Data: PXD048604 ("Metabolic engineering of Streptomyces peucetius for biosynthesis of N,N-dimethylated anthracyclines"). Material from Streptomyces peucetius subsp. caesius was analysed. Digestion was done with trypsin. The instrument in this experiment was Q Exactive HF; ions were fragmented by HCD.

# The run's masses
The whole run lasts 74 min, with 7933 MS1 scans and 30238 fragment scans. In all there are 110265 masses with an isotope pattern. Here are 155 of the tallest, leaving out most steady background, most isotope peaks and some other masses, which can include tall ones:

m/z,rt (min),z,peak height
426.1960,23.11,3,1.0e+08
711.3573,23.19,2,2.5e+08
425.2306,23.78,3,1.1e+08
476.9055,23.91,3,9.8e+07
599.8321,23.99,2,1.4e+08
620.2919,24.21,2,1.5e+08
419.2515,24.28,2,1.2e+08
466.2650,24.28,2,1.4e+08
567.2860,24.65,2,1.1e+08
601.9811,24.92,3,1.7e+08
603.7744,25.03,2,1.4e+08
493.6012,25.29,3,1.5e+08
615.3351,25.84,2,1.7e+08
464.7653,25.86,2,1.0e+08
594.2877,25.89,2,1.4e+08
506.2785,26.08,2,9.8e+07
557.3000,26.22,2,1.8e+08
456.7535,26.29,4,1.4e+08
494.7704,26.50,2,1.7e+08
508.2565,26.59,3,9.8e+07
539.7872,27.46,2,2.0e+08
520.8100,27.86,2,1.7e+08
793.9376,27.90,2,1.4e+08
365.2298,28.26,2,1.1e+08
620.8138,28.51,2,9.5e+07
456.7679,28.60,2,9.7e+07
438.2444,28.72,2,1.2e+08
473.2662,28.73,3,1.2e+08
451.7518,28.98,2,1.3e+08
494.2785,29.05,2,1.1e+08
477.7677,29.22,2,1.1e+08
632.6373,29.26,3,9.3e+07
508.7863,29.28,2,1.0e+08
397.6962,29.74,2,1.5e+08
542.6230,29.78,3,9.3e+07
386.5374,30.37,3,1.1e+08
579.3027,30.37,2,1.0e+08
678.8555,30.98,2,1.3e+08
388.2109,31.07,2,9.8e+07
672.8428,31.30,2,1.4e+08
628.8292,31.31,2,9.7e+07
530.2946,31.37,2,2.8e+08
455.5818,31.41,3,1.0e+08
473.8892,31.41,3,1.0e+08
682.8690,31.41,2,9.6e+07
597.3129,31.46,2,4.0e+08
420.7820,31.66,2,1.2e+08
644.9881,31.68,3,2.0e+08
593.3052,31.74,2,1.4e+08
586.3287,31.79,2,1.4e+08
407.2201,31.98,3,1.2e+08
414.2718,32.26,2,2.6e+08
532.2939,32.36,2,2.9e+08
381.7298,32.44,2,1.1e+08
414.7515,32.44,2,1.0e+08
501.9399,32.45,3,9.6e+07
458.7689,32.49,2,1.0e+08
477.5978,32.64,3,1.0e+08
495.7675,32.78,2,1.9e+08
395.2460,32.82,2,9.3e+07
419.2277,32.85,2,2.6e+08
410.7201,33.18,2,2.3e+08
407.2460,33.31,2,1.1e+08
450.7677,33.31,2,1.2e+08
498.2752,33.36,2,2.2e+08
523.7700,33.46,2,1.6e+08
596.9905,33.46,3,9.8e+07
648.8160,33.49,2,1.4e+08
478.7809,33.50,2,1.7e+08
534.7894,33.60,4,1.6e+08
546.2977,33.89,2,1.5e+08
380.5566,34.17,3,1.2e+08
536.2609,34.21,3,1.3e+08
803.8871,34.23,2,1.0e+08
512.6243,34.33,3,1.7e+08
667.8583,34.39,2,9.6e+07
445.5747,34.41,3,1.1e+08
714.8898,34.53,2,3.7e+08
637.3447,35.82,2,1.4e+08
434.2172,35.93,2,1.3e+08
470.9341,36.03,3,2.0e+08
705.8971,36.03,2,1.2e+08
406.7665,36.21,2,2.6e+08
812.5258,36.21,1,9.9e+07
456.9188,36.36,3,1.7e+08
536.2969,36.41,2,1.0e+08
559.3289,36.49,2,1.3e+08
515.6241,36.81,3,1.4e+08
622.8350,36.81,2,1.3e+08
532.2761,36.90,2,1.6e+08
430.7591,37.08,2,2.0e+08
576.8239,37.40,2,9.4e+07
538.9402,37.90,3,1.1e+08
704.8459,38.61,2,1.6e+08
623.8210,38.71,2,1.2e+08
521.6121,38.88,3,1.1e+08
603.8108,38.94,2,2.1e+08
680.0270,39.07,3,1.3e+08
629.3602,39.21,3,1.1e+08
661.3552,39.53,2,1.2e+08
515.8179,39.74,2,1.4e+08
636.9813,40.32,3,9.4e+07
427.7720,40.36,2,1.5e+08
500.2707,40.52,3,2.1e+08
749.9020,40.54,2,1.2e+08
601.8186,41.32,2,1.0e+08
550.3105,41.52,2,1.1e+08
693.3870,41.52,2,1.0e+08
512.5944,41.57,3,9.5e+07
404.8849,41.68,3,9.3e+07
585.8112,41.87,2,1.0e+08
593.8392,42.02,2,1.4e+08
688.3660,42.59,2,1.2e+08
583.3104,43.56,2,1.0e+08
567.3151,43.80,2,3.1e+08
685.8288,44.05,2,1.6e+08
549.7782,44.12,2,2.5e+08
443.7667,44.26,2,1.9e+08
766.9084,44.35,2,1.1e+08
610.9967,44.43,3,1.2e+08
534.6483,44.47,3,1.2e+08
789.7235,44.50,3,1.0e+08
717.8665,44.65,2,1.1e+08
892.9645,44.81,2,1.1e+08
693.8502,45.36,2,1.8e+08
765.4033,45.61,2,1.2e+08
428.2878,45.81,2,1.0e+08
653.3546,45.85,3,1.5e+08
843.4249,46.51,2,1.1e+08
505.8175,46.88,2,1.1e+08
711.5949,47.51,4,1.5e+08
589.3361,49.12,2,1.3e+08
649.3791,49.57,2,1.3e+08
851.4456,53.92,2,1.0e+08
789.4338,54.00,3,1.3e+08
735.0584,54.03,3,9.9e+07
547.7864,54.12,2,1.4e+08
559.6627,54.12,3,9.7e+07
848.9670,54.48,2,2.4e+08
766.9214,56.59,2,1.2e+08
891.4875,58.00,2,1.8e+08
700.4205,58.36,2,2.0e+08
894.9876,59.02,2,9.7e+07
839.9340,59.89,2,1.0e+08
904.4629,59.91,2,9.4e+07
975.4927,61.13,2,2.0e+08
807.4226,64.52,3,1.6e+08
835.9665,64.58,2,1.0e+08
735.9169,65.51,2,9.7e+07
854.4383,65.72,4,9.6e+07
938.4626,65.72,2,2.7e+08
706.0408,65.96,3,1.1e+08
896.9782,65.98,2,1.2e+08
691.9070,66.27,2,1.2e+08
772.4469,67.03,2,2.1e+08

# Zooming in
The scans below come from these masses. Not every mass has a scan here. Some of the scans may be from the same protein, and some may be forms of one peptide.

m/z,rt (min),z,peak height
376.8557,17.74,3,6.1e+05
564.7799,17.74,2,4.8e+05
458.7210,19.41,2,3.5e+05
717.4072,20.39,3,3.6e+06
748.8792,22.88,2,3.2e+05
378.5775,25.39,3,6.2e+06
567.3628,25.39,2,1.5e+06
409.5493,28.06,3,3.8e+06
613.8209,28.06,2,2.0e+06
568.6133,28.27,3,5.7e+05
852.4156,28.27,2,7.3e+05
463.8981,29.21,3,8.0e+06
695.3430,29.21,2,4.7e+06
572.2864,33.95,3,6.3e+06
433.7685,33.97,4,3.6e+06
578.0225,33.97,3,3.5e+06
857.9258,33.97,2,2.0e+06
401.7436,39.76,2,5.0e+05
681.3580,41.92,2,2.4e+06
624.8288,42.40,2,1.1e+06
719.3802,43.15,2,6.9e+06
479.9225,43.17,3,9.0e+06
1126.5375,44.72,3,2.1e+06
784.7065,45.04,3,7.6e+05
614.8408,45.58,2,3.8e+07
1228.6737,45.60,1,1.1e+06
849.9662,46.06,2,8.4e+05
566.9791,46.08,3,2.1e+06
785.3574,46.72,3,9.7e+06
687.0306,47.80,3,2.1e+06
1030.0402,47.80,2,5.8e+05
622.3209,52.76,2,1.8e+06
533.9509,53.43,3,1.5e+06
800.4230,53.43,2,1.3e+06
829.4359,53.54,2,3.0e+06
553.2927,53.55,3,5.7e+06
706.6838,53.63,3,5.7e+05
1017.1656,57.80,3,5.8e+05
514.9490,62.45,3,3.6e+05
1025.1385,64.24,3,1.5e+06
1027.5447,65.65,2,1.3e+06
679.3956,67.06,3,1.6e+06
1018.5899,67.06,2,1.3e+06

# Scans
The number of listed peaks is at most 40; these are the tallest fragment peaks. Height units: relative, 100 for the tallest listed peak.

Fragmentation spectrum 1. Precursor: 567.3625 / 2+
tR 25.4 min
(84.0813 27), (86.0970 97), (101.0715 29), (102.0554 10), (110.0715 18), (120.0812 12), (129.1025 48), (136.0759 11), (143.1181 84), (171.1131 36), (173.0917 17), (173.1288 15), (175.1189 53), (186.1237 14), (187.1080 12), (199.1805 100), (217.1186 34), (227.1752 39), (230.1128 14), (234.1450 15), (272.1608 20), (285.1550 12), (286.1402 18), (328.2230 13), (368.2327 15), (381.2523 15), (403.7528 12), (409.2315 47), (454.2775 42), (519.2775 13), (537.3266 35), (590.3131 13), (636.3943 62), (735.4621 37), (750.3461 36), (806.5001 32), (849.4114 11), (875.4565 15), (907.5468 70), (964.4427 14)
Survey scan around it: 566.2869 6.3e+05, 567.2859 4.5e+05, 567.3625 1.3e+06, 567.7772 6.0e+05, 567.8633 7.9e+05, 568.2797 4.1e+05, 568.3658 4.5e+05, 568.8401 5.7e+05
Peak annotations: y1 +R (175.1189), y3 +PH (409.2315), y4 +K (537.3266), y5 +V (636.3943), y6 +V (735.4621), y6 2+ (368.2327), y7 +A (806.5001), y7 2+ (403.7528), y8 +T (907.5468), y8 2+ (454.2775), b2 +LI (227.1752), b3 +T (328.2230), b4-H2O (381.2523), a2 (199.1805), int TA (173.0917), int TAV (272.1608), imm K-NH3 (84.0813), imm L/I (86.0970), imm H (110.0715)
Proposed sequence: LITAVVKPHR
Confidence: high
Source protein: Nitrogen regulatory protein P-II (OGH68_26505, A0ABY6ICD7)
Probable second peptide in the scan: AVNVC[+57.0215]AGVESK (2+), giving b2 (171.1131), y2 (234.1450), b3 (285.1550), y5 (519.2775), y6 (590.3131), y7 (750.3461), y8 (849.4114)

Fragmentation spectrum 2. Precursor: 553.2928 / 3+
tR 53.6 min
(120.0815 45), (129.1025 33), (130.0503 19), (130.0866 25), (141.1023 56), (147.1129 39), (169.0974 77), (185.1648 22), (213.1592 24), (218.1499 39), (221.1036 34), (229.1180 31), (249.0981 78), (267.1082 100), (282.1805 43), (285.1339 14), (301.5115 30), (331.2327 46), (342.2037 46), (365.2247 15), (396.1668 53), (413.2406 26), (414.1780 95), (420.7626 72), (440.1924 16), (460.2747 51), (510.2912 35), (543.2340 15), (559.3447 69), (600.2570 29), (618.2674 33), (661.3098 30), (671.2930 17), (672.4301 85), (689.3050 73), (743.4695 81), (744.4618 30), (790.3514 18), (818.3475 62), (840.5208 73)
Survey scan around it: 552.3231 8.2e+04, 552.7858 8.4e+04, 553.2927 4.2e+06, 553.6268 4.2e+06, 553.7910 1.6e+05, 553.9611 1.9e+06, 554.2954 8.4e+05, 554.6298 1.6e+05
Peak annotations: y1 +K (147.1129), y2 +A (218.1499), y3 +L (331.2327), y4 +E (460.2747), y5 +V (559.3447), y6 +L (672.4301), y7 +A (743.4695), y8 +P (840.5208), y8 2+ (420.7626), b2 +EH (267.1082), b3 +F (414.1780), b5 +FG (618.2674), b6 +A (689.3050), b7 +E (818.3475), y1-H2O (129.1025), y1-NH3 (130.0866), b2-H2O (249.0981), b3-H2O (396.1668), b4-H2O (543.2340), b5-H2O (600.2570), b6-H2O (671.2930), a6 (661.3098), a7 (790.3514), int PA-CO (141.1023), int PA (169.0974), int LV-CO (185.1648), int LV (213.1592), int VE (229.1180), int PAL (282.1805), int HF (285.1339), int LVE (342.2037), int ALVE (413.2406), int PALVE (510.2912), imm F (120.0815)
Proposed sequence: EHFFGAEPALVELAK
Confidence: high

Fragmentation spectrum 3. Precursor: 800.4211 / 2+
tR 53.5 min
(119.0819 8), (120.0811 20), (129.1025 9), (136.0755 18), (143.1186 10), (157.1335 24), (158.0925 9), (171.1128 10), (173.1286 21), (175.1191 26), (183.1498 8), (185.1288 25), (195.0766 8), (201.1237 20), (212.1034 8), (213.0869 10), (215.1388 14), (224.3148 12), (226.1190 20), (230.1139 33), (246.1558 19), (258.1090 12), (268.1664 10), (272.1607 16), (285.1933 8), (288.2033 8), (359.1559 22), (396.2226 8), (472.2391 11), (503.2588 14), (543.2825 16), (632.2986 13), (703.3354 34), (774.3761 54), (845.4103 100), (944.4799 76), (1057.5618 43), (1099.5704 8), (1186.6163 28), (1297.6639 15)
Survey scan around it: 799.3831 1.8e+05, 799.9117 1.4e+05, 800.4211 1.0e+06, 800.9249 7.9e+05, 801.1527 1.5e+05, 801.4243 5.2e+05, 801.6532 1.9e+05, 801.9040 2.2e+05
Peak annotations: y1 +R (175.1191), y2 +A (246.1558), y4 +QE (503.2588), y5 +E (632.2986), y6 +A (703.3354), y7 +A (774.3761), y8 +A (845.4103), y9 +V (944.4799), y10 +L (1057.5618), y11 +E (1186.6163), b2 +AL (185.1288), b5 +TQE (543.2825), y1-NH3 (158.0925), b3-H2O (268.1664), b4-H2O (396.2226), a2 (157.1335), int VA-CO (143.1186), int VA (171.1128), int TQ-H2O (212.1034), int LT (215.1388), int TQ (230.1139), int QE (258.1090), int TQE (359.1559), int LTQE (472.2391)
Proposed sequence: ALTQELVAAAEQEAR
Confidence: high

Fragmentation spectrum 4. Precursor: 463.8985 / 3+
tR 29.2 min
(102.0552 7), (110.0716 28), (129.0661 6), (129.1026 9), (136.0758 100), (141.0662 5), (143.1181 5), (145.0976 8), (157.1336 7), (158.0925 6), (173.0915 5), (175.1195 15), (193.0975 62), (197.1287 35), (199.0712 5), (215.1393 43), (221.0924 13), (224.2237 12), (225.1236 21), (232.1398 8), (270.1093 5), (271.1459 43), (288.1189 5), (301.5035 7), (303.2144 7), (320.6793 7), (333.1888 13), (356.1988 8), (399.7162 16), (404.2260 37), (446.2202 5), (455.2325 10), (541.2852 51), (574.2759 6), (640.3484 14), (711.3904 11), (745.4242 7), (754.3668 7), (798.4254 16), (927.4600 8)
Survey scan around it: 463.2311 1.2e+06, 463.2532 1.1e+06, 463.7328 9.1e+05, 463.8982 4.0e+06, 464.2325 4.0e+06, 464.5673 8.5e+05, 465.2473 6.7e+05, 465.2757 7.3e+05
Peak annotations: y1 +R (175.1195), y2 +G (232.1398), y3 +T (333.1888), y4 +A (404.2260), y5 +H (541.2852), y5 2+ (271.1459), y6 +V (640.3484), y6 2+ (320.6793), y7 +A (711.3904), y7 2+ (356.1988), y8 +S (798.4254), y8 2+ (399.7162), y9 +E (927.4600), y11 2+ +GY (574.2759), y1-NH3 (158.0925), y9-H2O 2+ (455.2325), b2-H2O (225.1236), a1 (102.0552), a2 (215.1393), int AT-CO (145.0976), int AT (173.0915), int GY-CO (193.0975), int GY (221.0924), int ESA-H2O (270.1093), int ESA (288.1189), imm H (110.0716), imm Y (136.0758)
Proposed sequence: ELGYESAVHATGR
Confidence: high

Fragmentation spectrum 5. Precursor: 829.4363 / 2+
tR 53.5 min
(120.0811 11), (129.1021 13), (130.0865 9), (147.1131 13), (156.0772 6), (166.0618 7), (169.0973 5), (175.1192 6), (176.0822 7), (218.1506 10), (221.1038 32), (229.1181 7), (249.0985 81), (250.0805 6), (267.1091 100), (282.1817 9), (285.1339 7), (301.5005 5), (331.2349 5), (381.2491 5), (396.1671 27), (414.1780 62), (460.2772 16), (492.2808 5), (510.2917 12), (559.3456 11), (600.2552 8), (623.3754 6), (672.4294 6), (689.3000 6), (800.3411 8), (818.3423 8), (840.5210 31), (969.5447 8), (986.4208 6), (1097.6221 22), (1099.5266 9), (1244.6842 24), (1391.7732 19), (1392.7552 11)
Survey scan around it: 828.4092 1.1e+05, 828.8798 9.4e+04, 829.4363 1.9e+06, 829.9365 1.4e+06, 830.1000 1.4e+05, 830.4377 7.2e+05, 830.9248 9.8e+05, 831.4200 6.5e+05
Same neutral mass as scan 2, in a different charge state and at about the same time. Shared peaks include that scan's b7, y1, y2, y3, y4, y5, y6 and y8.
Peak annotations: y1 +K (147.1131), y2 +A (218.1506), y3 +L (331.2349), y4 +E (460.2772), y5 +V (559.3456), y6 +L (672.4294), y8 +PA (840.5210), y11 +GAE (1097.6221), y12 +F (1244.6842), b2 +EH (267.1091), b3 +F (414.1780), b6 +FGA (689.3000), b7 +E (818.3423), b10 +PAL (1099.5266), y1-H2O (129.1021), y1-NH3 (130.0865), b2-H2O (249.0985), b3-H2O (396.1671), b5-H2O (600.2552), b7-H2O (800.3411), int PA (169.0973), int VE (229.1181), int PAL (282.1817), int HF (285.1339), int PALV (381.2491), int PALVE (510.2917), int PALVEL (623.3754), imm F (120.0811)
Proposed sequence: EHFFGAEPALVELAK
Confidence: high

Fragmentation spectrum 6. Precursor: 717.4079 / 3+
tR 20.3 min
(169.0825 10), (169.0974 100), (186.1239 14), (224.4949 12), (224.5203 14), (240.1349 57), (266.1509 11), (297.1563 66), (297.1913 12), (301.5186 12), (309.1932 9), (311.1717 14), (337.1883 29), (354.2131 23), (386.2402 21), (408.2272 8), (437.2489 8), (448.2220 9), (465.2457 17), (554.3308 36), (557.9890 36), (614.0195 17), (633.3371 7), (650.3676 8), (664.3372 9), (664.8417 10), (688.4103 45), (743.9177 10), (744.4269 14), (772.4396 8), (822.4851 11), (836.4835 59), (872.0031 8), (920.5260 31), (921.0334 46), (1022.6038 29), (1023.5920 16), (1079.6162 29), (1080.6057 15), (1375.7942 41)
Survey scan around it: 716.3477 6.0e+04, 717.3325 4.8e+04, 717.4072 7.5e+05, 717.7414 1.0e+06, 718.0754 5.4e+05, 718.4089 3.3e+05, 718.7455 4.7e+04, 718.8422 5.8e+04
Peak annotations: y4 (386.2402), y6 +PA (554.3308), y11 (1079.6162), y14 +PAK (1375.7942), y14 2+ (688.4103), y17 2+ +PAQ (836.4835), y18 2+ +A (872.0031), y19 2+ +P (920.5260), b3 +AAP (240.1349), b4 +A (311.1717), b5 +P (408.2272), y8-H2O (822.4851), y15-NH3 2+ (743.9177), int PAP (266.1509), int PAQ (297.1563), int PAK (297.1913), int APAP (337.1883), int K[+57.0215]PA (354.2131), int PAPAQ (465.2457), y19 2+ M+1 (921.0334)
Proposed sequence: AAPAPAPAQPAKPAATK[+57.0215]PAPAAK
Confidence: very low
Could also be: AAPAPAPAQPAK[+57.0215]PAATKPAPAAK - very low
The site of the modification is ambiguous.

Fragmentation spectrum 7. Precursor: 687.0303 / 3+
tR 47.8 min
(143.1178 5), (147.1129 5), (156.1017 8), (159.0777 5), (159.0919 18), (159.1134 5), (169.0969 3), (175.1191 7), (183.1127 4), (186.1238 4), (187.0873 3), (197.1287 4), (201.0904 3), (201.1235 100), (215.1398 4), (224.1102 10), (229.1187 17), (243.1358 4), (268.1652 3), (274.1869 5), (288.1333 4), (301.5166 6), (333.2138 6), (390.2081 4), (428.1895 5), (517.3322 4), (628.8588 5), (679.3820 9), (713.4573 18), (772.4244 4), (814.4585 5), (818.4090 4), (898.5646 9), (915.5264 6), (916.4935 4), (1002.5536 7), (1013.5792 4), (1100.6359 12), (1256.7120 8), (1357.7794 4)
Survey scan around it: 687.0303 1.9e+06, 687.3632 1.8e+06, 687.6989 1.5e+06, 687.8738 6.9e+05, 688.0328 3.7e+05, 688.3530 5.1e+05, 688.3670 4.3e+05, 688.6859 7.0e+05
Peak annotations: y1 +K (147.1129), y3 +SV (333.2138), y5 +AL (517.3322), y7 +PV (713.4573), y9 +GK (898.5646), y10 +D (1013.5792), y11 +S (1100.6359), y13 +GV (1256.7120), y13 2+ (628.8588), y14 +T (1357.7794), y14 2+ (679.3820), y15 2+ +W (772.4244), b2 +DI (229.1187), y4-NH3 2+ (215.1398), a2 (201.1235), int GT (159.0777), int GK (186.1238), int PV (197.1287), int PVA (268.1652), int TW (288.1333), imm W (159.0919)
Proposed sequence: DIEGTWTGVSDGKPVALSVK
Confidence: high

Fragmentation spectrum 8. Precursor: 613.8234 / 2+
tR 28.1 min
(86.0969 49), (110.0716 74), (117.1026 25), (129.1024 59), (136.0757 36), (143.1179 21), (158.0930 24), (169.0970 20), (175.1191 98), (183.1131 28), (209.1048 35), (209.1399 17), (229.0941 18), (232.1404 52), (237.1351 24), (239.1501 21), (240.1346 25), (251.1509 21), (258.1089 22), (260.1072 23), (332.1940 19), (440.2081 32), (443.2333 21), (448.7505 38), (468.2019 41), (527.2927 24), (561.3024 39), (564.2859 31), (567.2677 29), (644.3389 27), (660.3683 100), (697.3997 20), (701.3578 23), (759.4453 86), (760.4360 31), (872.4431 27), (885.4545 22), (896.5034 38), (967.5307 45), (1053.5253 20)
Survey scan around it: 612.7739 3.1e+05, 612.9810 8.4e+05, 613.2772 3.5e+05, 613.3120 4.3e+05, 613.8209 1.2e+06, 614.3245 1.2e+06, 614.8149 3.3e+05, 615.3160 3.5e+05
Peak annotations: y1 +R (175.1191), y2 +G (232.1404), y5 +SLE (561.3024), y6 +V (660.3683), y7 +V (759.4453), y8 +H (896.5034), y8 2+ (448.7505), y9 +A (967.5307), y10 2+ +C[+57.0215] (564.2859), b2 +VC[+57.0215] (260.1072), b4 +AH (468.2019), b5 +V (567.2677), y1-NH3 (158.0930), a4 (440.2081), int AH (209.1048), int HV-CO (209.1399), int HV (237.1351), imm L/I (86.0969), imm H (110.0716)
Proposed sequence: VC[+57.0215]AHVVSLEGR
Confidence: high

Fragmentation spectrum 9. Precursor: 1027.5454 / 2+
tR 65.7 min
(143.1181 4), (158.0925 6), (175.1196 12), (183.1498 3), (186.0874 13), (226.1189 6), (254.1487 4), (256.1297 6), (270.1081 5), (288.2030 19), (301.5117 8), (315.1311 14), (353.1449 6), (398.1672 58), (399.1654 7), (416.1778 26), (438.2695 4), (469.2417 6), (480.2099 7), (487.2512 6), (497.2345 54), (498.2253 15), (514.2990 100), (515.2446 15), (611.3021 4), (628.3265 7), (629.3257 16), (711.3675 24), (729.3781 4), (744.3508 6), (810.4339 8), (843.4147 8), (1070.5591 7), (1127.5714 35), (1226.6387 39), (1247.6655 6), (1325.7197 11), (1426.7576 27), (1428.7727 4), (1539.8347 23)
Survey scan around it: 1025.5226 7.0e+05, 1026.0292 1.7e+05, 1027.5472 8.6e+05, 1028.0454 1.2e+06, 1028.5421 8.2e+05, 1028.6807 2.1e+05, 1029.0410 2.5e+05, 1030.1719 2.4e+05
Peak annotations: nothing assigned
Proposed sequence: not identified

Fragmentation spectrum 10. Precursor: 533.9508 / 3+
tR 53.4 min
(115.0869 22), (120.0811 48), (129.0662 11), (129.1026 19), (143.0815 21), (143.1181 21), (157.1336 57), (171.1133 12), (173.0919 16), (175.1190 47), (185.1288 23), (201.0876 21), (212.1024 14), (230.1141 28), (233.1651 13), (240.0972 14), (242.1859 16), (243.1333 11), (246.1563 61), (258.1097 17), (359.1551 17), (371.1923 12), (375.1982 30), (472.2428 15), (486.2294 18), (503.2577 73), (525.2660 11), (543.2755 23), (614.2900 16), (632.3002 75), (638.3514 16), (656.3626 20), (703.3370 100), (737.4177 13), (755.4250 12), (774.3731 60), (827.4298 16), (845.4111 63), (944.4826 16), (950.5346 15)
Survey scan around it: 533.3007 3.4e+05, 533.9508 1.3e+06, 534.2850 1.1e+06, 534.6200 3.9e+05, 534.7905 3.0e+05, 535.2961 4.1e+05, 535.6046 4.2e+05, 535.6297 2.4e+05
The same neutral mass as scan 3, in a different charge state and at about the same time. Recurring here: scan 3's y1, y2, y4, y5, y6, y7, y8 and y9.
Peak annotations: y1 +R (175.1190), y2 +A (246.1563), y3 +E (375.1982), y4 +Q (503.2577), y5 +E (632.3002), y6 +A (703.3370), y7 +A (774.3731), y8 +A (845.4111), y9 +V (944.4826), b2 +AL (185.1288), b5 +TQE (543.2755), b6 +L (656.3626), b7 +V (755.4250), y4-NH3 (486.2294), y5-H2O (614.2900), b5-H2O (525.2660), b6-H2O (638.3514), b7-H2O (737.4177), b10-H2O (950.5346), a2 (157.1336), int AA-CO (115.0869), int AA (143.0815), int VA-CO (143.1181), int VA (171.1133), int AE-CO (173.0919), int AE (201.0876), int TQ-H2O (212.1024), int TQ (230.1141), int QE-H2O (240.0972), int EL (243.1333), int QE (258.1097), int TQE (359.1551), int QEL (371.1923), int LTQE (472.2428)
Proposed sequence: ALTQELVAAAEQEAR
Confidence: high

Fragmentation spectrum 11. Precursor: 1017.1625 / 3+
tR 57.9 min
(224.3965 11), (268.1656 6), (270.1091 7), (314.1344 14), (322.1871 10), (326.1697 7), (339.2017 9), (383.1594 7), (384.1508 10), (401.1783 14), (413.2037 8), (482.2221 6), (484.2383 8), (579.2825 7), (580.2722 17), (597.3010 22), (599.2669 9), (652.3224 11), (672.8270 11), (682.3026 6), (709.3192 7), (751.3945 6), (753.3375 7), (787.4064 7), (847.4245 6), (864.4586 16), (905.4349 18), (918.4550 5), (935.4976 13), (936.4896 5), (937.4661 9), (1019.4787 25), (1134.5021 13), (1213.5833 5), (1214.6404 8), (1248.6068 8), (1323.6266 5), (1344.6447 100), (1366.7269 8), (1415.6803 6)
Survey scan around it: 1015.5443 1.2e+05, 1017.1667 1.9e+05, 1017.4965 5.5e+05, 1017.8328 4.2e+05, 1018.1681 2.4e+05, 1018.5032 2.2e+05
Peak annotations: y2 +FR (322.1871), y4 +EE (580.2722), y5 +E (709.3192), y7 +PV (905.4349), y8 +N (1019.4787), y9 +D (1134.5021), y11 +PL (1344.6447), y11 2+ (672.8270), y12 +A (1415.6803), b5 (401.1783), b7 +PV (597.3010), b10 +PAV (864.4586), b11 +A (935.4976), b5-NH3 (384.1508), b7-H2O (579.2825), b10-NH3 (847.4245), int APV (268.1656), int PTD (314.1344), int PLD (326.1697), int PAVA (339.2017), int PTDV (413.2037), int PTDVA (484.2383), int PTDVAD (599.2669)
Proposed sequence: TGGNAPVPAVAPTDVADTAPLDNPVEEEFR
Confidence: fairly high

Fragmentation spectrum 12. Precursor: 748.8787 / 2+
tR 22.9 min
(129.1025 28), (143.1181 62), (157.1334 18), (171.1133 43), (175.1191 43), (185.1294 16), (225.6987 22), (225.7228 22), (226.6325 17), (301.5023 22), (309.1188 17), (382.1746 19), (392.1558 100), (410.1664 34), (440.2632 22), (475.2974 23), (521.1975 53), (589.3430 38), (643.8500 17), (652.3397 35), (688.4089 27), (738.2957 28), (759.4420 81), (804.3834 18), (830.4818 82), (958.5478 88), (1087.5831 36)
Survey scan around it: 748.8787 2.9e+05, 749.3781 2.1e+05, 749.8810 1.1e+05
Peak annotations: nothing assigned
Proposed sequence: not identified

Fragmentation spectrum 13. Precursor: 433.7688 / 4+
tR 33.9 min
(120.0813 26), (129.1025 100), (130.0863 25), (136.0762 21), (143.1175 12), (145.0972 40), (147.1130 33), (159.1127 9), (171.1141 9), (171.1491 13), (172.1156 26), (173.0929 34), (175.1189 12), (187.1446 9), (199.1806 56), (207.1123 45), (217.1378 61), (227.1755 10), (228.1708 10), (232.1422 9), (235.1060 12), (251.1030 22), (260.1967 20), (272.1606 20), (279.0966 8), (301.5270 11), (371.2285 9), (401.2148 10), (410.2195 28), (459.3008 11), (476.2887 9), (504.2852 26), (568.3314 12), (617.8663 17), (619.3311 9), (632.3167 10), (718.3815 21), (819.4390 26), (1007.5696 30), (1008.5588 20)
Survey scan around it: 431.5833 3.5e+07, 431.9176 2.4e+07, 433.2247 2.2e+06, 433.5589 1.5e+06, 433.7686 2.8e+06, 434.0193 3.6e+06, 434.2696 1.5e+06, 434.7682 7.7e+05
Peak annotations: y1 +K (147.1130), y2 +I (260.1967), y8 (1007.5696), y8 2+ (504.2852), y9 2+ +K (568.3314), y10 2+ +V (617.8663), b2 +LI (227.1755), y1-H2O (129.1025), y1-NH3 (130.0863), y3-H2O (371.2285), a2 (199.1806), int TAV (272.1606), int PHRLD (619.3311)
Proposed sequence: LITAVVKPHRLDEIK
Confidence: fairly high
Source protein: Nitrogen regulatory protein P-II (OGH68_26505, A0ABY6ICD7)

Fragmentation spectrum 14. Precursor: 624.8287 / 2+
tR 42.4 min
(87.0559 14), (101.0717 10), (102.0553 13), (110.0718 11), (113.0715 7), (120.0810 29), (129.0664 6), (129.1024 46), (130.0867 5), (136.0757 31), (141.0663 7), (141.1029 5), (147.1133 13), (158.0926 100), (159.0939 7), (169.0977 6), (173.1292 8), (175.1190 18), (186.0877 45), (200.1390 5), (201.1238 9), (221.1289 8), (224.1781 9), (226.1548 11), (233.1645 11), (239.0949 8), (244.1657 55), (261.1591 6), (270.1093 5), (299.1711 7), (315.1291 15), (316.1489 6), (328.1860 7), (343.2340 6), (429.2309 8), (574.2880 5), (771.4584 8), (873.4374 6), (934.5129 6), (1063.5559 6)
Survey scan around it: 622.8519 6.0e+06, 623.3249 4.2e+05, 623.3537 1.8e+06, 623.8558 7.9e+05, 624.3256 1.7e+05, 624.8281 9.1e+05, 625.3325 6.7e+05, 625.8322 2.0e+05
Peak annotations: y1 +K (147.1133), y2 +P (244.1657), y3 +V (343.2340), y7 (771.4584), y8 +Y (934.5129), y9 +E (1063.5559), b2 +[+57.0215]-GA (186.0877), b3 +E (315.1291), y1-H2O (129.1024), y1-NH3 (130.0867), y2-H2O (226.1548), a1 (87.0559), a2 (158.0926), int TV-CO (173.1292), int TV (201.1238), int TVD (316.1489), int VDL (328.1860), int TVDL (429.2309), imm E (102.0553), imm Y (136.0757), a2 M+1 (159.0939)
Proposed sequence: [+57.0215]-GAEYTVDLVPK
Confidence: medium
Source protein: Nitrogen regulatory protein P-II (OGH68_26505, A0ABY6ICD7), if the peptide is right

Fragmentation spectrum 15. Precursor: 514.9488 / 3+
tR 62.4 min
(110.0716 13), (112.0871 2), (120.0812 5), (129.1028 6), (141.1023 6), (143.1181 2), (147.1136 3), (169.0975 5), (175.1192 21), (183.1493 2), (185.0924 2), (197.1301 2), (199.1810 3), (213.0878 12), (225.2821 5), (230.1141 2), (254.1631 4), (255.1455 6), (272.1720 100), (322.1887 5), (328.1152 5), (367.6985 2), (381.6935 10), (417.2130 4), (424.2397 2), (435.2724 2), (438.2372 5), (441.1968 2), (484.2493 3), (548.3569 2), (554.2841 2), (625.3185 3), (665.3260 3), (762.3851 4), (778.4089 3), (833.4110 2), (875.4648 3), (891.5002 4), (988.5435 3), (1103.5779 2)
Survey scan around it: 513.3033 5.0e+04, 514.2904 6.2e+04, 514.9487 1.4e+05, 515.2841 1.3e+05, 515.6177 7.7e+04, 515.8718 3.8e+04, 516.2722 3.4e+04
Peak annotations: y1 +R (175.1192), y2 +P (272.1720), y4 +PD (484.2493), y7 2+ +HLL (424.2397), b2 +AP (169.0975), b6 (625.3185), b8 +AH (833.4110), b8 2+ (417.2130), y2-H2O (254.1631), y2-NH3 (255.1455), a2 (141.1023), int PD-CO (185.0924), int PD (213.0878), int LAH (322.1887), int PDD (328.1152), int LLAH (435.2724), int PDDL (441.1968), int PDDLL (554.2841), imm H (110.0716), imm R-NH3 (112.0871)
Proposed sequence: APDDLLAHLLPDPR
Confidence: high

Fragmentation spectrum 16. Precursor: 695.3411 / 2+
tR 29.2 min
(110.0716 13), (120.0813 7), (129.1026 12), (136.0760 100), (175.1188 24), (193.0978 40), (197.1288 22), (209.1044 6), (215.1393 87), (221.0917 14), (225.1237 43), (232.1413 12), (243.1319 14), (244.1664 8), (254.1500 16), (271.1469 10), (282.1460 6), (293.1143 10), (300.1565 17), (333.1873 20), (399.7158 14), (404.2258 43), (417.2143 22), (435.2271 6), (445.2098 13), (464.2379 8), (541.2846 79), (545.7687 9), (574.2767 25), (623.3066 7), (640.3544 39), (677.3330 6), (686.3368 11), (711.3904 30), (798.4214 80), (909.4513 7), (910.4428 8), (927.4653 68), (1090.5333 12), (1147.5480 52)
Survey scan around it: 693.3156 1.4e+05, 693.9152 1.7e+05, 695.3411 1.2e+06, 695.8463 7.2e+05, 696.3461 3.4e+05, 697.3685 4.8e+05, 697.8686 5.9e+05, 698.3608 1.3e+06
The same neutral mass as scan 4, at another charge and at about the same time. Shared peaks include that scan's y4, y5, y6, y7, y8, y8 2+, y9 and y11 2+.
Peak annotations: y1 +R (175.1188), y2 +G (232.1413), y3 +T (333.1873), y4 +A (404.2258), y5 +H (541.2846), y6 +V (640.3544), y7 +A (711.3904), y8 +S (798.4214), y8 2+ (399.7158), y9 +E (927.4653), y9 2+ (464.2379), y10 +Y (1090.5333), y10 2+ (545.7687), y11 +G (1147.5480), y11 2+ (574.2767), b2 +EL (243.1319), b3 +G (300.1565), y9-H2O (909.4513), y9-NH3 (910.4428), b2-H2O (225.1237), b3-H2O (282.1460), b4-H2O (445.2098), a2 (215.1393), p-H2O 2+ (686.3368), int GY-CO (193.0978), int HA (209.1044), int GY (221.0917), int YE (293.1143), imm H (110.0716), imm Y (136.0760)
Proposed sequence: ELGYESAVHATGR
Confidence: high

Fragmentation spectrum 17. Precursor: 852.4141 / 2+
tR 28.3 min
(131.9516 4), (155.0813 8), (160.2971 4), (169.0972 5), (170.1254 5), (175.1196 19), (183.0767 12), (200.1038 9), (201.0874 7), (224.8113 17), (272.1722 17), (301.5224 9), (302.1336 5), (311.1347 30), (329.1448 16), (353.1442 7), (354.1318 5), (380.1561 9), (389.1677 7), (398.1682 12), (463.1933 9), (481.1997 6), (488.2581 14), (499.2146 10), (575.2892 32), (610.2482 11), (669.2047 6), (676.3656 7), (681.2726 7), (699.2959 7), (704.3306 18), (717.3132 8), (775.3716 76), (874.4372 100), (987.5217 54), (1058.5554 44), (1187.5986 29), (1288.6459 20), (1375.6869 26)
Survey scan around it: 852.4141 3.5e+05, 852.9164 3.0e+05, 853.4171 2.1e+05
Peak annotations: y1 +R (175.1196), y5 (488.2581), y6 +S (575.2892), y7 +E (704.3306), y8 +A (775.3716), y9 +V (874.4372), y10 +I (987.5217), y11 +A (1058.5554), y12 +E (1187.5986), y13 +T (1288.6459), y14 +S (1375.6869), b2 +EA (201.0874), b3 +Q (329.1448), b7 (717.3132), b2-H2O (183.0767), b3-H2O (311.1347), b4-H2O (398.1682), b5-H2O (499.2146), b7-H2O (699.2959), int AQ (200.1038), int TEA (302.1336), int STEA (389.1677)
Proposed sequence: EAQSTEAIVAESGGAQR
Confidence: high

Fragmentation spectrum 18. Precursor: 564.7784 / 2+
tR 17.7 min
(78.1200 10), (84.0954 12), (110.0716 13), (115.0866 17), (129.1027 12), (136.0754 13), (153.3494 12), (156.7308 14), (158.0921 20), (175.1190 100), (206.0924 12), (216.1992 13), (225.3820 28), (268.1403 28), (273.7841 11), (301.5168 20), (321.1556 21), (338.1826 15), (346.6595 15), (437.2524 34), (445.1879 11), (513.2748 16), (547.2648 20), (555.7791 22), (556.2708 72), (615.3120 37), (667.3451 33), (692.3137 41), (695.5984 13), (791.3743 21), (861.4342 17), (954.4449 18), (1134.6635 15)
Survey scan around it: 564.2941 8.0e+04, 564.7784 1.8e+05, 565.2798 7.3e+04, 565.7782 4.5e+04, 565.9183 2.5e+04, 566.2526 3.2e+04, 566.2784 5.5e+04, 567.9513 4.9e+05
Peak annotations: y1 +R (175.1190), y2 +Y (338.1826), y3 +V (437.2524), y5 +TE (667.3451), y7 +GH (861.4342), b2 +[-17.0265]-QR (268.1403), b6 (692.3137), b6 2+ (346.6595), b7 +V (791.3743), b8 +Y (954.4449), y1-NH3 (158.0921), y2-NH3 (321.1556), b4-NH3 (445.1879), p-H2O 2+ (555.7791), p-NH3 2+ (556.2708), imm H (110.0716), imm Y (136.0754)
Proposed sequence: [-17.0265]-QRGHTEVYR
Confidence: fairly high
Source protein: Nitrogen regulatory protein P-II (OGH68_26505, A0ABY6ICD7)

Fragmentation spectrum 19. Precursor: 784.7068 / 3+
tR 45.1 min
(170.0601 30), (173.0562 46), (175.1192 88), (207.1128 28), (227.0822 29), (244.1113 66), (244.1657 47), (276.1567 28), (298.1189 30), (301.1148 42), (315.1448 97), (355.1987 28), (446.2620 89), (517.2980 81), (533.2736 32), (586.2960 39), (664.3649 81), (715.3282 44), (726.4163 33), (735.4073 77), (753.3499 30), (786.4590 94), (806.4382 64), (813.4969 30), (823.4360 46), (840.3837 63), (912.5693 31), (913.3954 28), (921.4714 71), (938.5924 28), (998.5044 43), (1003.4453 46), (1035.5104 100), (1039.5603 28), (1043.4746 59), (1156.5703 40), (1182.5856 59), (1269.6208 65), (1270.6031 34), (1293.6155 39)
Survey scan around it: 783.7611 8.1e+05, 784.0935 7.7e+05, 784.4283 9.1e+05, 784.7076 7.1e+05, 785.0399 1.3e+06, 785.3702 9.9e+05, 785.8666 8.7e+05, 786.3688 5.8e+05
Peak annotations: y1 +R (175.1192), y6 (586.2960), y7 +E (715.3282), y10 +NVD (1043.4746), y11 +I (1156.5703), y12 +H (1293.6155), y17 2+ (913.3954), b2 +WG (244.1113), b3 +A (315.1448), b14-NH3 2+ (753.3499)
Proposed sequence: WGAVIC[+57.0215]AETAHINVDEGGAPER
Confidence: fairly high
Source protein: Low specificity L-threonine aldolase (OGH68_04260, A0ABY6I1B2)

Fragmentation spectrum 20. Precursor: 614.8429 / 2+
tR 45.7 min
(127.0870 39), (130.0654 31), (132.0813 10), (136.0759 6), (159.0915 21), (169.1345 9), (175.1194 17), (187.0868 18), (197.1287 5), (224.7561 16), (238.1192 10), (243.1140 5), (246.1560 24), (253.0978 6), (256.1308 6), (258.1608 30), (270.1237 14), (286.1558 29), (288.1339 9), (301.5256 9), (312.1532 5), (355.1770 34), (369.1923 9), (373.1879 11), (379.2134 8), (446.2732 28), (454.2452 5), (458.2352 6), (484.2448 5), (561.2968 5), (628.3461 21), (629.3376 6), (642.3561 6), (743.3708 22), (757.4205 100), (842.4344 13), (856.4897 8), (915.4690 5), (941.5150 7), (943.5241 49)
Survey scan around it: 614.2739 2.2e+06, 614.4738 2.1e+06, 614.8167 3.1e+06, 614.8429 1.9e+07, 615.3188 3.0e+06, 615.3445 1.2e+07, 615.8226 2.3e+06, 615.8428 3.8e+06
Peak annotations: y1 +R (175.1194), y4 +TAV (446.2732), y5 +D (561.2968), y7 +PV (757.4205), y7 2+ (379.2134), y8 +V (856.4897), y9 +S (943.5241), b2 +VW (286.1558), b3 +S (373.1879), y6-H2O (642.3561), b3-H2O (355.1770), b4-H2O (454.2452), a2 (258.1608), int VP-CO (169.1345), int VP (197.1287), int PVDTA (484.2448), imm W (159.0915)
Proposed sequence: VWSVPVDTAVR
Confidence: fairly high
Source protein: Nitrogen regulatory protein P-II (OGH68_26505, A0ABY6ICD7)

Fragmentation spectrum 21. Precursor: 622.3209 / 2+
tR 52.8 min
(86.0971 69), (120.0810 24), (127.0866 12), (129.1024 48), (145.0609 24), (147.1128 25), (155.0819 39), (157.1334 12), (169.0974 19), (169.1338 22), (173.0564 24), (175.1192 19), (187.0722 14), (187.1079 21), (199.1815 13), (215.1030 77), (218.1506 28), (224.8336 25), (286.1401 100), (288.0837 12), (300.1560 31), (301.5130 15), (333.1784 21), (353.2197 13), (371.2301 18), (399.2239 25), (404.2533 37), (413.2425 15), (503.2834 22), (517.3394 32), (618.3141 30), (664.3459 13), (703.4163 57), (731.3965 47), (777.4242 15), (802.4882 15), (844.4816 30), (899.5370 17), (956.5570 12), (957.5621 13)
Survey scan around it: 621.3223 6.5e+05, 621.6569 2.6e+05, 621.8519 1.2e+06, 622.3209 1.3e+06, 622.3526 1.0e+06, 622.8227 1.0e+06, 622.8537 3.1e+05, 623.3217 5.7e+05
Peak annotations: y1 +K (147.1128), y4 +GSL (404.2533), y5 +L (517.3394), y6 +W (703.4163), y7 +V (802.4882), y8 +P (899.5370), y9 +G (956.5570), b2 +DG (173.0564), b3 +D (288.0837), y1-H2O (129.1024), a2 (145.0609), int LGSL (371.2301), imm L/I (86.0971)
Proposed sequence: DGDGPVWLGSLK
Confidence: high
Probable second peptide in the scan: VDALILDAVDAK (2+), giving b2 (215.1030), y2 (218.1506), b3 (286.1401), y3 (333.1784), b4 (399.2239), y5 (503.2834), y6 (618.3141), y7 (731.3965), y8 (844.4816), y9 (957.5621)

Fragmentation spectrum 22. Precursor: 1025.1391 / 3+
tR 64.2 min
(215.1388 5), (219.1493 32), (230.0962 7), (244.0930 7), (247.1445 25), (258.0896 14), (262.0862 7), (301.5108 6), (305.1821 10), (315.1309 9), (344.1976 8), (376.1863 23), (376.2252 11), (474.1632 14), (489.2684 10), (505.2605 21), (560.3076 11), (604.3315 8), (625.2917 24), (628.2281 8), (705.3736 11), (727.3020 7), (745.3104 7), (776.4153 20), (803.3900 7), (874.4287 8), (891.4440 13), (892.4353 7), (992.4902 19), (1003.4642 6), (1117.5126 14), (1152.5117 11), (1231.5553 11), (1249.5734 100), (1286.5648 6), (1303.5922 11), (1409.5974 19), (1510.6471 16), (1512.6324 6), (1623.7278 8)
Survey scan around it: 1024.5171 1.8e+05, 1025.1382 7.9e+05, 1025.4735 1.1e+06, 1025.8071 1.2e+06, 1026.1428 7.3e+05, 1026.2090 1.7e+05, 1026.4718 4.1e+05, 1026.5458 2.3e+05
Peak annotations: y3 +GTK (305.1821), y4 +A (376.2252), y5 +E (505.2605), y6 +V (604.3315), y7 +T (705.3736), y8 +A (776.4153), y9 +D (891.4440), y10 +T (992.4902), y11 +C[+57.0215] (1152.5117), y12 +P (1249.5734), y12 2+ (625.2917), y13 +C[+57.0215] (1409.5974), y14 +T (1510.6471), y15 +L (1623.7278), b2 +FV (247.1445), b3 +E (376.1863), b4 +L (489.2684), b5 +A (560.3076), b8 +GDA (803.3900), b9 +A (874.4287), b10 +E (1003.4642), b11 +N (1117.5126), b12 +W (1303.5922), y12-H2O (1231.5553), b12-NH3 (1286.5648), a2 (219.1493), int LT (215.1388), int C[+57.0215]P-CO (230.0962), int EN (244.0930), int C[+57.0215]P (258.0896), int TC[+57.0215] (262.0862), int AEN (315.1309), int PC[+57.0215]TD (474.1632)
Proposed sequence: FVELAGDAAENWFLTC[+57.0215]PC[+57.0215]TDATVEAGTK
Confidence: high

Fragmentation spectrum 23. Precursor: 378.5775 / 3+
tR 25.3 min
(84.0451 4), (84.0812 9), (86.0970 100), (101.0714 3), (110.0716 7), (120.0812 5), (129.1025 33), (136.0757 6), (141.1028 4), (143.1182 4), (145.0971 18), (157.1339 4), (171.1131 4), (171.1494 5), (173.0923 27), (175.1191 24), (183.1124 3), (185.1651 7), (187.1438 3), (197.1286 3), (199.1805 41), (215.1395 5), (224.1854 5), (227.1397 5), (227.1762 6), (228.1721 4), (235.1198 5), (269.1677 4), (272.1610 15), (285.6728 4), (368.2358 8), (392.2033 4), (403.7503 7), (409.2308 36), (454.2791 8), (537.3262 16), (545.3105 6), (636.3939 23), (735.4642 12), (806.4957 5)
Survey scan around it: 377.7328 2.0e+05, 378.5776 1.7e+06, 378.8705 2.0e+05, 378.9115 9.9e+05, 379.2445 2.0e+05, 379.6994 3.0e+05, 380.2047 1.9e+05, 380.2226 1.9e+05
Same neutral mass as scan 1, at another charge and at about the same time. Shared peaks include that scan's y3, y4, y5, y6, y6 2+, y7, y7 2+ and y8 2+.
Peak annotations: y1 +R (175.1191), y3 +PH (409.2308), y4 +K (537.3262), y4 2+ (269.1677), y5 +V (636.3939), y6 +V (735.4642), y6 2+ (368.2358), y7 +A (806.4957), y7 2+ (403.7503), y8 2+ +T (454.2791), b2 +LI (227.1762), y3-NH3 (392.2033), a2 (199.1805), int AV-CO (143.1182), int TA-CO (145.0971), int AV (171.1131), int TA (173.0923), int IT-CO (187.1438), int IT-H2O (197.1286), int IT (215.1395), int VK (228.1721), int PH (235.1198), int TAV (272.1610), imm K-NH3 (84.0812), imm L/I (86.0970), imm H (110.0716)
Proposed sequence: LITAVVKPHR
Confidence: high
Source protein: Nitrogen regulatory protein P-II (OGH68_26505, A0ABY6ICD7)

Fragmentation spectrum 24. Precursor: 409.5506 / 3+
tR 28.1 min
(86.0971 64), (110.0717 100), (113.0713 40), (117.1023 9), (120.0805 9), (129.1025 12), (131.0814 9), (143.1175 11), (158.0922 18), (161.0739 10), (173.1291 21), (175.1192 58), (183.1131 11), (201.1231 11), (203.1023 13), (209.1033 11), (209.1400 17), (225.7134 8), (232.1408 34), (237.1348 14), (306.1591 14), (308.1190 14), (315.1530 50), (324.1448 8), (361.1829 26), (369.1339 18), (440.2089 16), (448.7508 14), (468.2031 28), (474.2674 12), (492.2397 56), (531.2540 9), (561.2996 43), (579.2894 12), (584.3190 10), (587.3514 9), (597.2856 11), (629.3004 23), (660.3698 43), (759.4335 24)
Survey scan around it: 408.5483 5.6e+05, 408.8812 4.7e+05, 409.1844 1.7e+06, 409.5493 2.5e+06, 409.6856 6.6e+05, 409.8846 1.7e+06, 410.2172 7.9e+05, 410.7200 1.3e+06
The same neutral mass as scan 8, in a different charge state and at about the same time. Shared peaks include scan 8's b4, y1, y2, y5, y6, y7 and y8 2+.
Peak annotations: y1 +R (175.1192), y2 +G (232.1408), y3 +E (361.1829), y4 +L (474.2674), y5 +S (561.2996), y6 +V (660.3698), y7 +V (759.4335), y8 2+ +H (448.7508), b4 (468.2031), y1-NH3 (158.0922), a4 (440.2089), int SL-CO (173.1291), int SL-H2O (183.1131), int SL (201.1231), int AH (209.1033), int HV-CO (209.1400), int HV (237.1348), int C[+57.0215]AH (369.1339), imm L/I (86.0971), imm H (110.0717)
Proposed sequence: VC[+57.0215]AHVVSLEGR
Confidence: high

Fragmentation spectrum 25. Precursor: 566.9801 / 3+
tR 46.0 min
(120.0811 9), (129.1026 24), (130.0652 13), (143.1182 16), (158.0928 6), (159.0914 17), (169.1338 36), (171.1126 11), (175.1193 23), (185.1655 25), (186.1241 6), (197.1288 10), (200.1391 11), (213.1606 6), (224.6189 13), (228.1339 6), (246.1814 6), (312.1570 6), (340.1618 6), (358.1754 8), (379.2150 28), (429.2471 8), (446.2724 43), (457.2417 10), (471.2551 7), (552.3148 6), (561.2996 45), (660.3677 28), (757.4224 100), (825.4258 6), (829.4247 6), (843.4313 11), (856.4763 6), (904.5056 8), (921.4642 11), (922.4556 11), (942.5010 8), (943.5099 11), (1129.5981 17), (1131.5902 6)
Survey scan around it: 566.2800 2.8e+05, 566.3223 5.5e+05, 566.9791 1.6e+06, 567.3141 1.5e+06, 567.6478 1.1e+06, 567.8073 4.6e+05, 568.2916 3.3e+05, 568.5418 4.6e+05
Against scan 20, the neutral mass is about 470.25 Da heavier. Shared peaks include that scan's y1, y4, y5, y7, y7 2+, y8 and y9. Moved by the same mass: that scan's b3 to 843.4313 (b8 here).
Peak annotations: y1 +R (175.1193), y4 +TAV (446.2724), y5 +D (561.2996), y6 +V (660.3677), y7 +P (757.4224), y7 2+ (379.2150), y8 +V (856.4763), y9 +S (943.5099), y10 +W (1129.5981), b2 +IG (171.1126), b5 +DGK (471.2551), b8 +VWS (843.4313), b9 +V (942.5010), y1-NH3 (158.0928), y4-NH3 (429.2471), b6-H2O (552.3148), b8-H2O (825.4258), a2 (143.1182), int VP-CO (169.1338), int GK (186.1241), int VP (197.1288), int PVD (312.1570), imm W (159.0914)
Proposed sequence: IGDGKVWSVPVDTAVR
Confidence: high
Source protein: Nitrogen regulatory protein P-II (OGH68_26505, A0ABY6ICD7)

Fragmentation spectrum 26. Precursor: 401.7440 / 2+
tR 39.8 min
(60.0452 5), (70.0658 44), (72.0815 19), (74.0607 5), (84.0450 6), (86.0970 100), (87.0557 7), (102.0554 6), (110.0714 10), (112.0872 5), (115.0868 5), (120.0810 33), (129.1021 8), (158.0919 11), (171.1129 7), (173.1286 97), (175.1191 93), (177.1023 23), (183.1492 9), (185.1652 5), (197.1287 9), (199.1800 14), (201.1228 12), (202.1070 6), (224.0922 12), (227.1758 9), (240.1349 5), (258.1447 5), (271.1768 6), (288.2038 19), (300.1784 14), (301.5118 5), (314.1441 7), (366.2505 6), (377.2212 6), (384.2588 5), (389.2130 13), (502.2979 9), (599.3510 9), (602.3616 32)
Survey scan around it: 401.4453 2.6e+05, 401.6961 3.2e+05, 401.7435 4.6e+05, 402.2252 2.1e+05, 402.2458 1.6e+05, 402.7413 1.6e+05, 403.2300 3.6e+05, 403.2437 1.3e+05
Peak annotations: y1 +R (175.1191), y6 (602.3616), b2 +SI (201.1228), b3 +G (258.1447), y1-NH3 (158.0919), b3-H2O (240.1349), a1 (60.0452), a2 (173.1286), int IG (171.1129), int LL-CO (199.1800), int LL (227.1758), imm L/I (86.0970), imm R-NH3 (112.0872)
Proposed sequence: SIGSLLGR
Confidence: fairly high

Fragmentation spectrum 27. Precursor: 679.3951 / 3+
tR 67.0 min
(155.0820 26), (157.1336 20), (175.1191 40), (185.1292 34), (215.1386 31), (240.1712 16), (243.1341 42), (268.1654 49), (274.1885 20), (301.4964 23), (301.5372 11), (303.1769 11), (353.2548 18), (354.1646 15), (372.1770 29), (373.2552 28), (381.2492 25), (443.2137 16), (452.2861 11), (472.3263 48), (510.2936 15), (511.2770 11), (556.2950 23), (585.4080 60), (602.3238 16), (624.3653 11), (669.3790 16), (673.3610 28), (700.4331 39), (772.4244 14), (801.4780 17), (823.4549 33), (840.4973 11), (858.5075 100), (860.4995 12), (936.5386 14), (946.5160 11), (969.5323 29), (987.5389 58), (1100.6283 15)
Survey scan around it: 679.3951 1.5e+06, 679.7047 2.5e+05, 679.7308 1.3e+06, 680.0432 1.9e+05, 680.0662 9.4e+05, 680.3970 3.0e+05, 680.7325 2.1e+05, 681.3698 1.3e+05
Peak annotations: y1 +R (175.1191), y2 +V (274.1885), y3 +V (373.2552), y4 +V (472.3263), y5 +L (585.4080), y6 +D (700.4331), y7 +T (801.4780), y8 +G (858.5075), y9 +E (987.5389), y10 +L (1100.6283), b2 +LA (185.1292), b5 +LEE (556.2950), b6 +L (669.3790), b8 +PG (823.4549), b9 +L (936.5386), y8-H2O (840.4973), y9-H2O (969.5323), a2 (157.1336), int PG (155.0820), int LE-CO (215.1386), int LE (243.1341), int LPG (268.1654), int LEE-H2O (354.1646), int LEE (372.1770), int LPGL (381.2492), int ALEE (443.2137), int PGLLE (510.2936)
Proposed sequence: LALEELPGLLEGTDLVVVR
Confidence: high

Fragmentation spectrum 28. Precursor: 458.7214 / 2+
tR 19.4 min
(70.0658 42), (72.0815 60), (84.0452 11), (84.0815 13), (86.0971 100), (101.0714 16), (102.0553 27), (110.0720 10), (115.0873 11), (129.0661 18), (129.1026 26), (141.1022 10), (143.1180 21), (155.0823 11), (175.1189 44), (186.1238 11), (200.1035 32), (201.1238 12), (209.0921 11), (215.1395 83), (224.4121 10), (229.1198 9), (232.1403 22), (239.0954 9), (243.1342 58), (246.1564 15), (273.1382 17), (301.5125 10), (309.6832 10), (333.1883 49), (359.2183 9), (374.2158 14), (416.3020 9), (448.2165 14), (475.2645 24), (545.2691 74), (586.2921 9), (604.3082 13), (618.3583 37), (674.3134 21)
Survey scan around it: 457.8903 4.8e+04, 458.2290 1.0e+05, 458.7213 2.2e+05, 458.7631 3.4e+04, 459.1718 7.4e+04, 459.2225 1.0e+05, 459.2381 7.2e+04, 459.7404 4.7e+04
Peak annotations: y1 +R (175.1189), y2 +G (232.1403), y3 +T (333.1883), y4 +D (448.2165), y5 +P (545.2691), y5 2+ (273.1382), y6 +E (674.3134), b2 +LE (243.1342), a2 (215.1395), imm P (70.0658), imm E-H2O (84.0452), imm L/I (86.0971), imm E (102.0553)
Proposed sequence: LEEPDTGR
Confidence: high
Source protein: ABC-F family ATP-binding cassette domain-containing protein (OGH68_14550, A0ABY6I6E9)

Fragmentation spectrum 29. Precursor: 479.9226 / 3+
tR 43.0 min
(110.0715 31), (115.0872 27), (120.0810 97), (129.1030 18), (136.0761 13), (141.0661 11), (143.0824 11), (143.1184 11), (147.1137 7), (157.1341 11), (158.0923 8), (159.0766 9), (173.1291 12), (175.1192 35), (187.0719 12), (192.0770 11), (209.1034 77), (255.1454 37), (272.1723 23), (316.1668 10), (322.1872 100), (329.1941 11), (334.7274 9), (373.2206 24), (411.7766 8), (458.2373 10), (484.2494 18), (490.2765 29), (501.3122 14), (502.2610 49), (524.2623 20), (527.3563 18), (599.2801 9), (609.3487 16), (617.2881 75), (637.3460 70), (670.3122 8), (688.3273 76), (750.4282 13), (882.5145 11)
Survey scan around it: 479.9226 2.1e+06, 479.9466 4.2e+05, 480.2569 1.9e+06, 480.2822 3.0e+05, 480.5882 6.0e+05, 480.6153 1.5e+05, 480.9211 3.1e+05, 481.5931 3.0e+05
Peak annotations: y1 +R (175.1192), y2 +P (272.1723), y3 +T (373.2206), y4 +E (502.2610), y5 +D (617.2881), y6 +A (688.3273), b2 +AH (209.1034), b3 +I (322.1872), b5 +PA (490.2765), b6 +F (637.3460), b7 +L (750.4282), y1-NH3 (158.0923), y2-NH3 (255.1454), y4-H2O (484.2494), y5-H2O (599.2801), y6-H2O (670.3122), b10-H2O 2+ (524.2623), a6 (609.3487), int AD-CO (159.0766), int AD (187.0719), int PAF (316.1668), imm H (110.0715), imm F (120.0810)
Proposed sequence: AHIPAFLADETPR
Confidence: high

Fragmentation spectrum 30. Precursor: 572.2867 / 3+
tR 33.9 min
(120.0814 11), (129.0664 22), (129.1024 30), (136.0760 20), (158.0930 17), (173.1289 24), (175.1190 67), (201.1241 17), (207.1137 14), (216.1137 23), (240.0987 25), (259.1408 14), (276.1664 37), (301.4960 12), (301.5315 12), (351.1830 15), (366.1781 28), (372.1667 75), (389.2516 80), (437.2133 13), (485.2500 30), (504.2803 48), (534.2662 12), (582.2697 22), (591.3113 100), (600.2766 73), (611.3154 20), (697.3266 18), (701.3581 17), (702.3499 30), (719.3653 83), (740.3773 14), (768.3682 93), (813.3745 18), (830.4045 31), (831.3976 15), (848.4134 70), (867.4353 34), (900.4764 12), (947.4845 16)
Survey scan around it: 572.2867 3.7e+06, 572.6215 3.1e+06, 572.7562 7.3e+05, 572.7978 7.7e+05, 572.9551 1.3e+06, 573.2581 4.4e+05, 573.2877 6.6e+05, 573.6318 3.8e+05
Peak annotations: y1 +R (175.1190), y2 +T (276.1664), y3 +L (389.2516), y4 +D (504.2803), y5 +S (591.3113), y6 +Q (719.3653), y7 +E (848.4134), y8 +V (947.4845), b3 +YAH (372.1667), b4 +I (485.2500), b5 +D (600.2766), b6 +P (697.3266), b7 +A (768.3682), b8 +V (867.4353), y1-NH3 (158.0930), y2-NH3 (259.1408), y6-H2O (701.3581), y6-NH3 (702.3499), y6-H2O 2+ (351.1830), y7-H2O (830.4045), b5-H2O (582.2697), a2 (207.1137), a7 (740.3773), int HID (366.1781), int AHID (437.2133), imm Y (136.0760)
Proposed sequence: YAHIDPAVEQSDLTR
Confidence: high

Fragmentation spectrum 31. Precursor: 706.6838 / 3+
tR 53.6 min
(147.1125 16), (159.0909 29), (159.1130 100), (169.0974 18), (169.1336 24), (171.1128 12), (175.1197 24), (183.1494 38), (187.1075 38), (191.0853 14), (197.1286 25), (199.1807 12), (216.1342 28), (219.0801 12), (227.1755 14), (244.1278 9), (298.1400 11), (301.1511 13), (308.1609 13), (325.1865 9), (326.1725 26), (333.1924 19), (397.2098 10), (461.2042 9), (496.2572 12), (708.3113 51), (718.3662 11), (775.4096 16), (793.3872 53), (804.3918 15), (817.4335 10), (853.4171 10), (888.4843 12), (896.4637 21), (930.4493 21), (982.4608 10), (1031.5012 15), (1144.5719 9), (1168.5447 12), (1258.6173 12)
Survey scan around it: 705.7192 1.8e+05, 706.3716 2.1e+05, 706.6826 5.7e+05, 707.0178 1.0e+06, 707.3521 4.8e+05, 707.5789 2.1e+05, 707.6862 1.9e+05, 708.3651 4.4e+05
Peak annotations: y1 +K (147.1125), y2 +W (333.1924), y3 +Y (496.2572), y6 +PAE (793.3872), y7 +H (930.4493), y8 +T (1031.5012), y9 +L (1144.5719), y10 +N (1258.6173), y13 2+ +DAY (804.3918), b2 +SV (187.1075), b3 +N (301.1511), b2-H2O (169.0974), a2 (159.1130), int PAE (298.1400), int NPI (325.1865), int PID (326.1725), int PIDA (397.2098), int PAEY (461.2042), imm W (159.0909)
Proposed sequence: SVNPIDAYNLTHPAEYWK
Confidence: high

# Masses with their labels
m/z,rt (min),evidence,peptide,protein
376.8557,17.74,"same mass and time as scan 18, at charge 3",[-17.0265]-QRGHTEVYR,Nitrogen regulatory protein P-II (A0ABY6ICD7)
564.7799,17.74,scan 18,[-17.0265]-QRGHTEVYR,Nitrogen regulatory protein P-II (A0ABY6ICD7)
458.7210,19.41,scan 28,LEEPDTGR,ABC-F family ATP-binding cassette domain-containing protein (A0ABY6I6E9)
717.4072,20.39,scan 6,AAPAPAPAQPAKPAATK[+57.0215]PAPAAK (only a guess),-
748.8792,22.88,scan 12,unassigned,-
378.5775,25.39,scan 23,LITAVVKPHR,Nitrogen regulatory protein P-II (A0ABY6ICD7)
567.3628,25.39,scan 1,LITAVVKPHR,Nitrogen regulatory protein P-II (A0ABY6ICD7)
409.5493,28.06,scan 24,VC[+57.0215]AHVVSLEGR,-
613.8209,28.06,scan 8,VC[+57.0215]AHVVSLEGR,-
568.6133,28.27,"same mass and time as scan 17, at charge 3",EAQSTEAIVAESGGAQR,-
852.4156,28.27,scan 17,EAQSTEAIVAESGGAQR,-
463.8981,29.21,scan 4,ELGYESAVHATGR,-
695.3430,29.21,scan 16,ELGYESAVHATGR,-
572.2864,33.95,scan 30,YAHIDPAVEQSDLTR,-
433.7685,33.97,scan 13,LITAVVKPHRLDEIK,Nitrogen regulatory protein P-II (A0ABY6ICD7)
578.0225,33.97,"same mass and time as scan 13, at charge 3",LITAVVKPHRLDEIK,Nitrogen regulatory protein P-II (A0ABY6ICD7)
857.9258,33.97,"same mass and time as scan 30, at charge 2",YAHIDPAVEQSDLTR,-
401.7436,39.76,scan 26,SIGSLLGR,-
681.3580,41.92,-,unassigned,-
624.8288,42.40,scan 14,[+57.0215]-GAEYTVDLVPK (uncertain),"Nitrogen regulatory protein P-II (A0ABY6ICD7), if the peptide is right"
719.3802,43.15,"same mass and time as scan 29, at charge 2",AHIPAFLADETPR,-
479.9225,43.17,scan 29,AHIPAFLADETPR,-
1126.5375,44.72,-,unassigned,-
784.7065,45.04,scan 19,WGAVIC[+57.0215]AETAHINVDEGGAPER,Low specificity L-threonine aldolase (A0ABY6I1B2)
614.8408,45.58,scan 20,VWSVPVDTAVR,Nitrogen regulatory protein P-II (A0ABY6ICD7)
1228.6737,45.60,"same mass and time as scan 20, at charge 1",VWSVPVDTAVR,Nitrogen regulatory protein P-II (A0ABY6ICD7)
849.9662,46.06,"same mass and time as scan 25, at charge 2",IGDGKVWSVPVDTAVR,Nitrogen regulatory protein P-II (A0ABY6ICD7)
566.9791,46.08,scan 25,IGDGKVWSVPVDTAVR,Nitrogen regulatory protein P-II (A0ABY6ICD7)
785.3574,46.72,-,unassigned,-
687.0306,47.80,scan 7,DIEGTWTGVSDGKPVALSVK,-
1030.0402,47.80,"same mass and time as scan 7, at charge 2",DIEGTWTGVSDGKPVALSVK,-
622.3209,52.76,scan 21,DGDGPVWLGSLK,-
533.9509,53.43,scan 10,ALTQELVAAAEQEAR,-
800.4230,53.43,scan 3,ALTQELVAAAEQEAR,-
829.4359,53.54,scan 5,EHFFGAEPALVELAK,-
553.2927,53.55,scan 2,EHFFGAEPALVELAK,-
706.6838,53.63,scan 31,SVNPIDAYNLTHPAEYWK,-
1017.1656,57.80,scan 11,TGGNAPVPAVAPTDVADTAPLDNPVEEEFR,-
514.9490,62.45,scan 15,APDDLLAHLLPDPR,-
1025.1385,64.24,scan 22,FVELAGDAAENWFLTC[+57.0215]PC[+57.0215]TDATVEAGTK,-
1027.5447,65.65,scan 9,unassigned,-
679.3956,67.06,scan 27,LALEELPGLLEGTDLVVVR,-
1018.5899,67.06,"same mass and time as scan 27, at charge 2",LALEELPGLLEGTDLVVVR,-

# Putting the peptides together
- Scans 1, 13, 18, 20, 23 and 25: 5 peptides of Nitrogen regulatory protein P-II (OGH68_26505, A0ABY6ICD7). These scans cover residues 3-17, 39-47 and 86-101 of its 112 residues. Scan 14 may belong here too.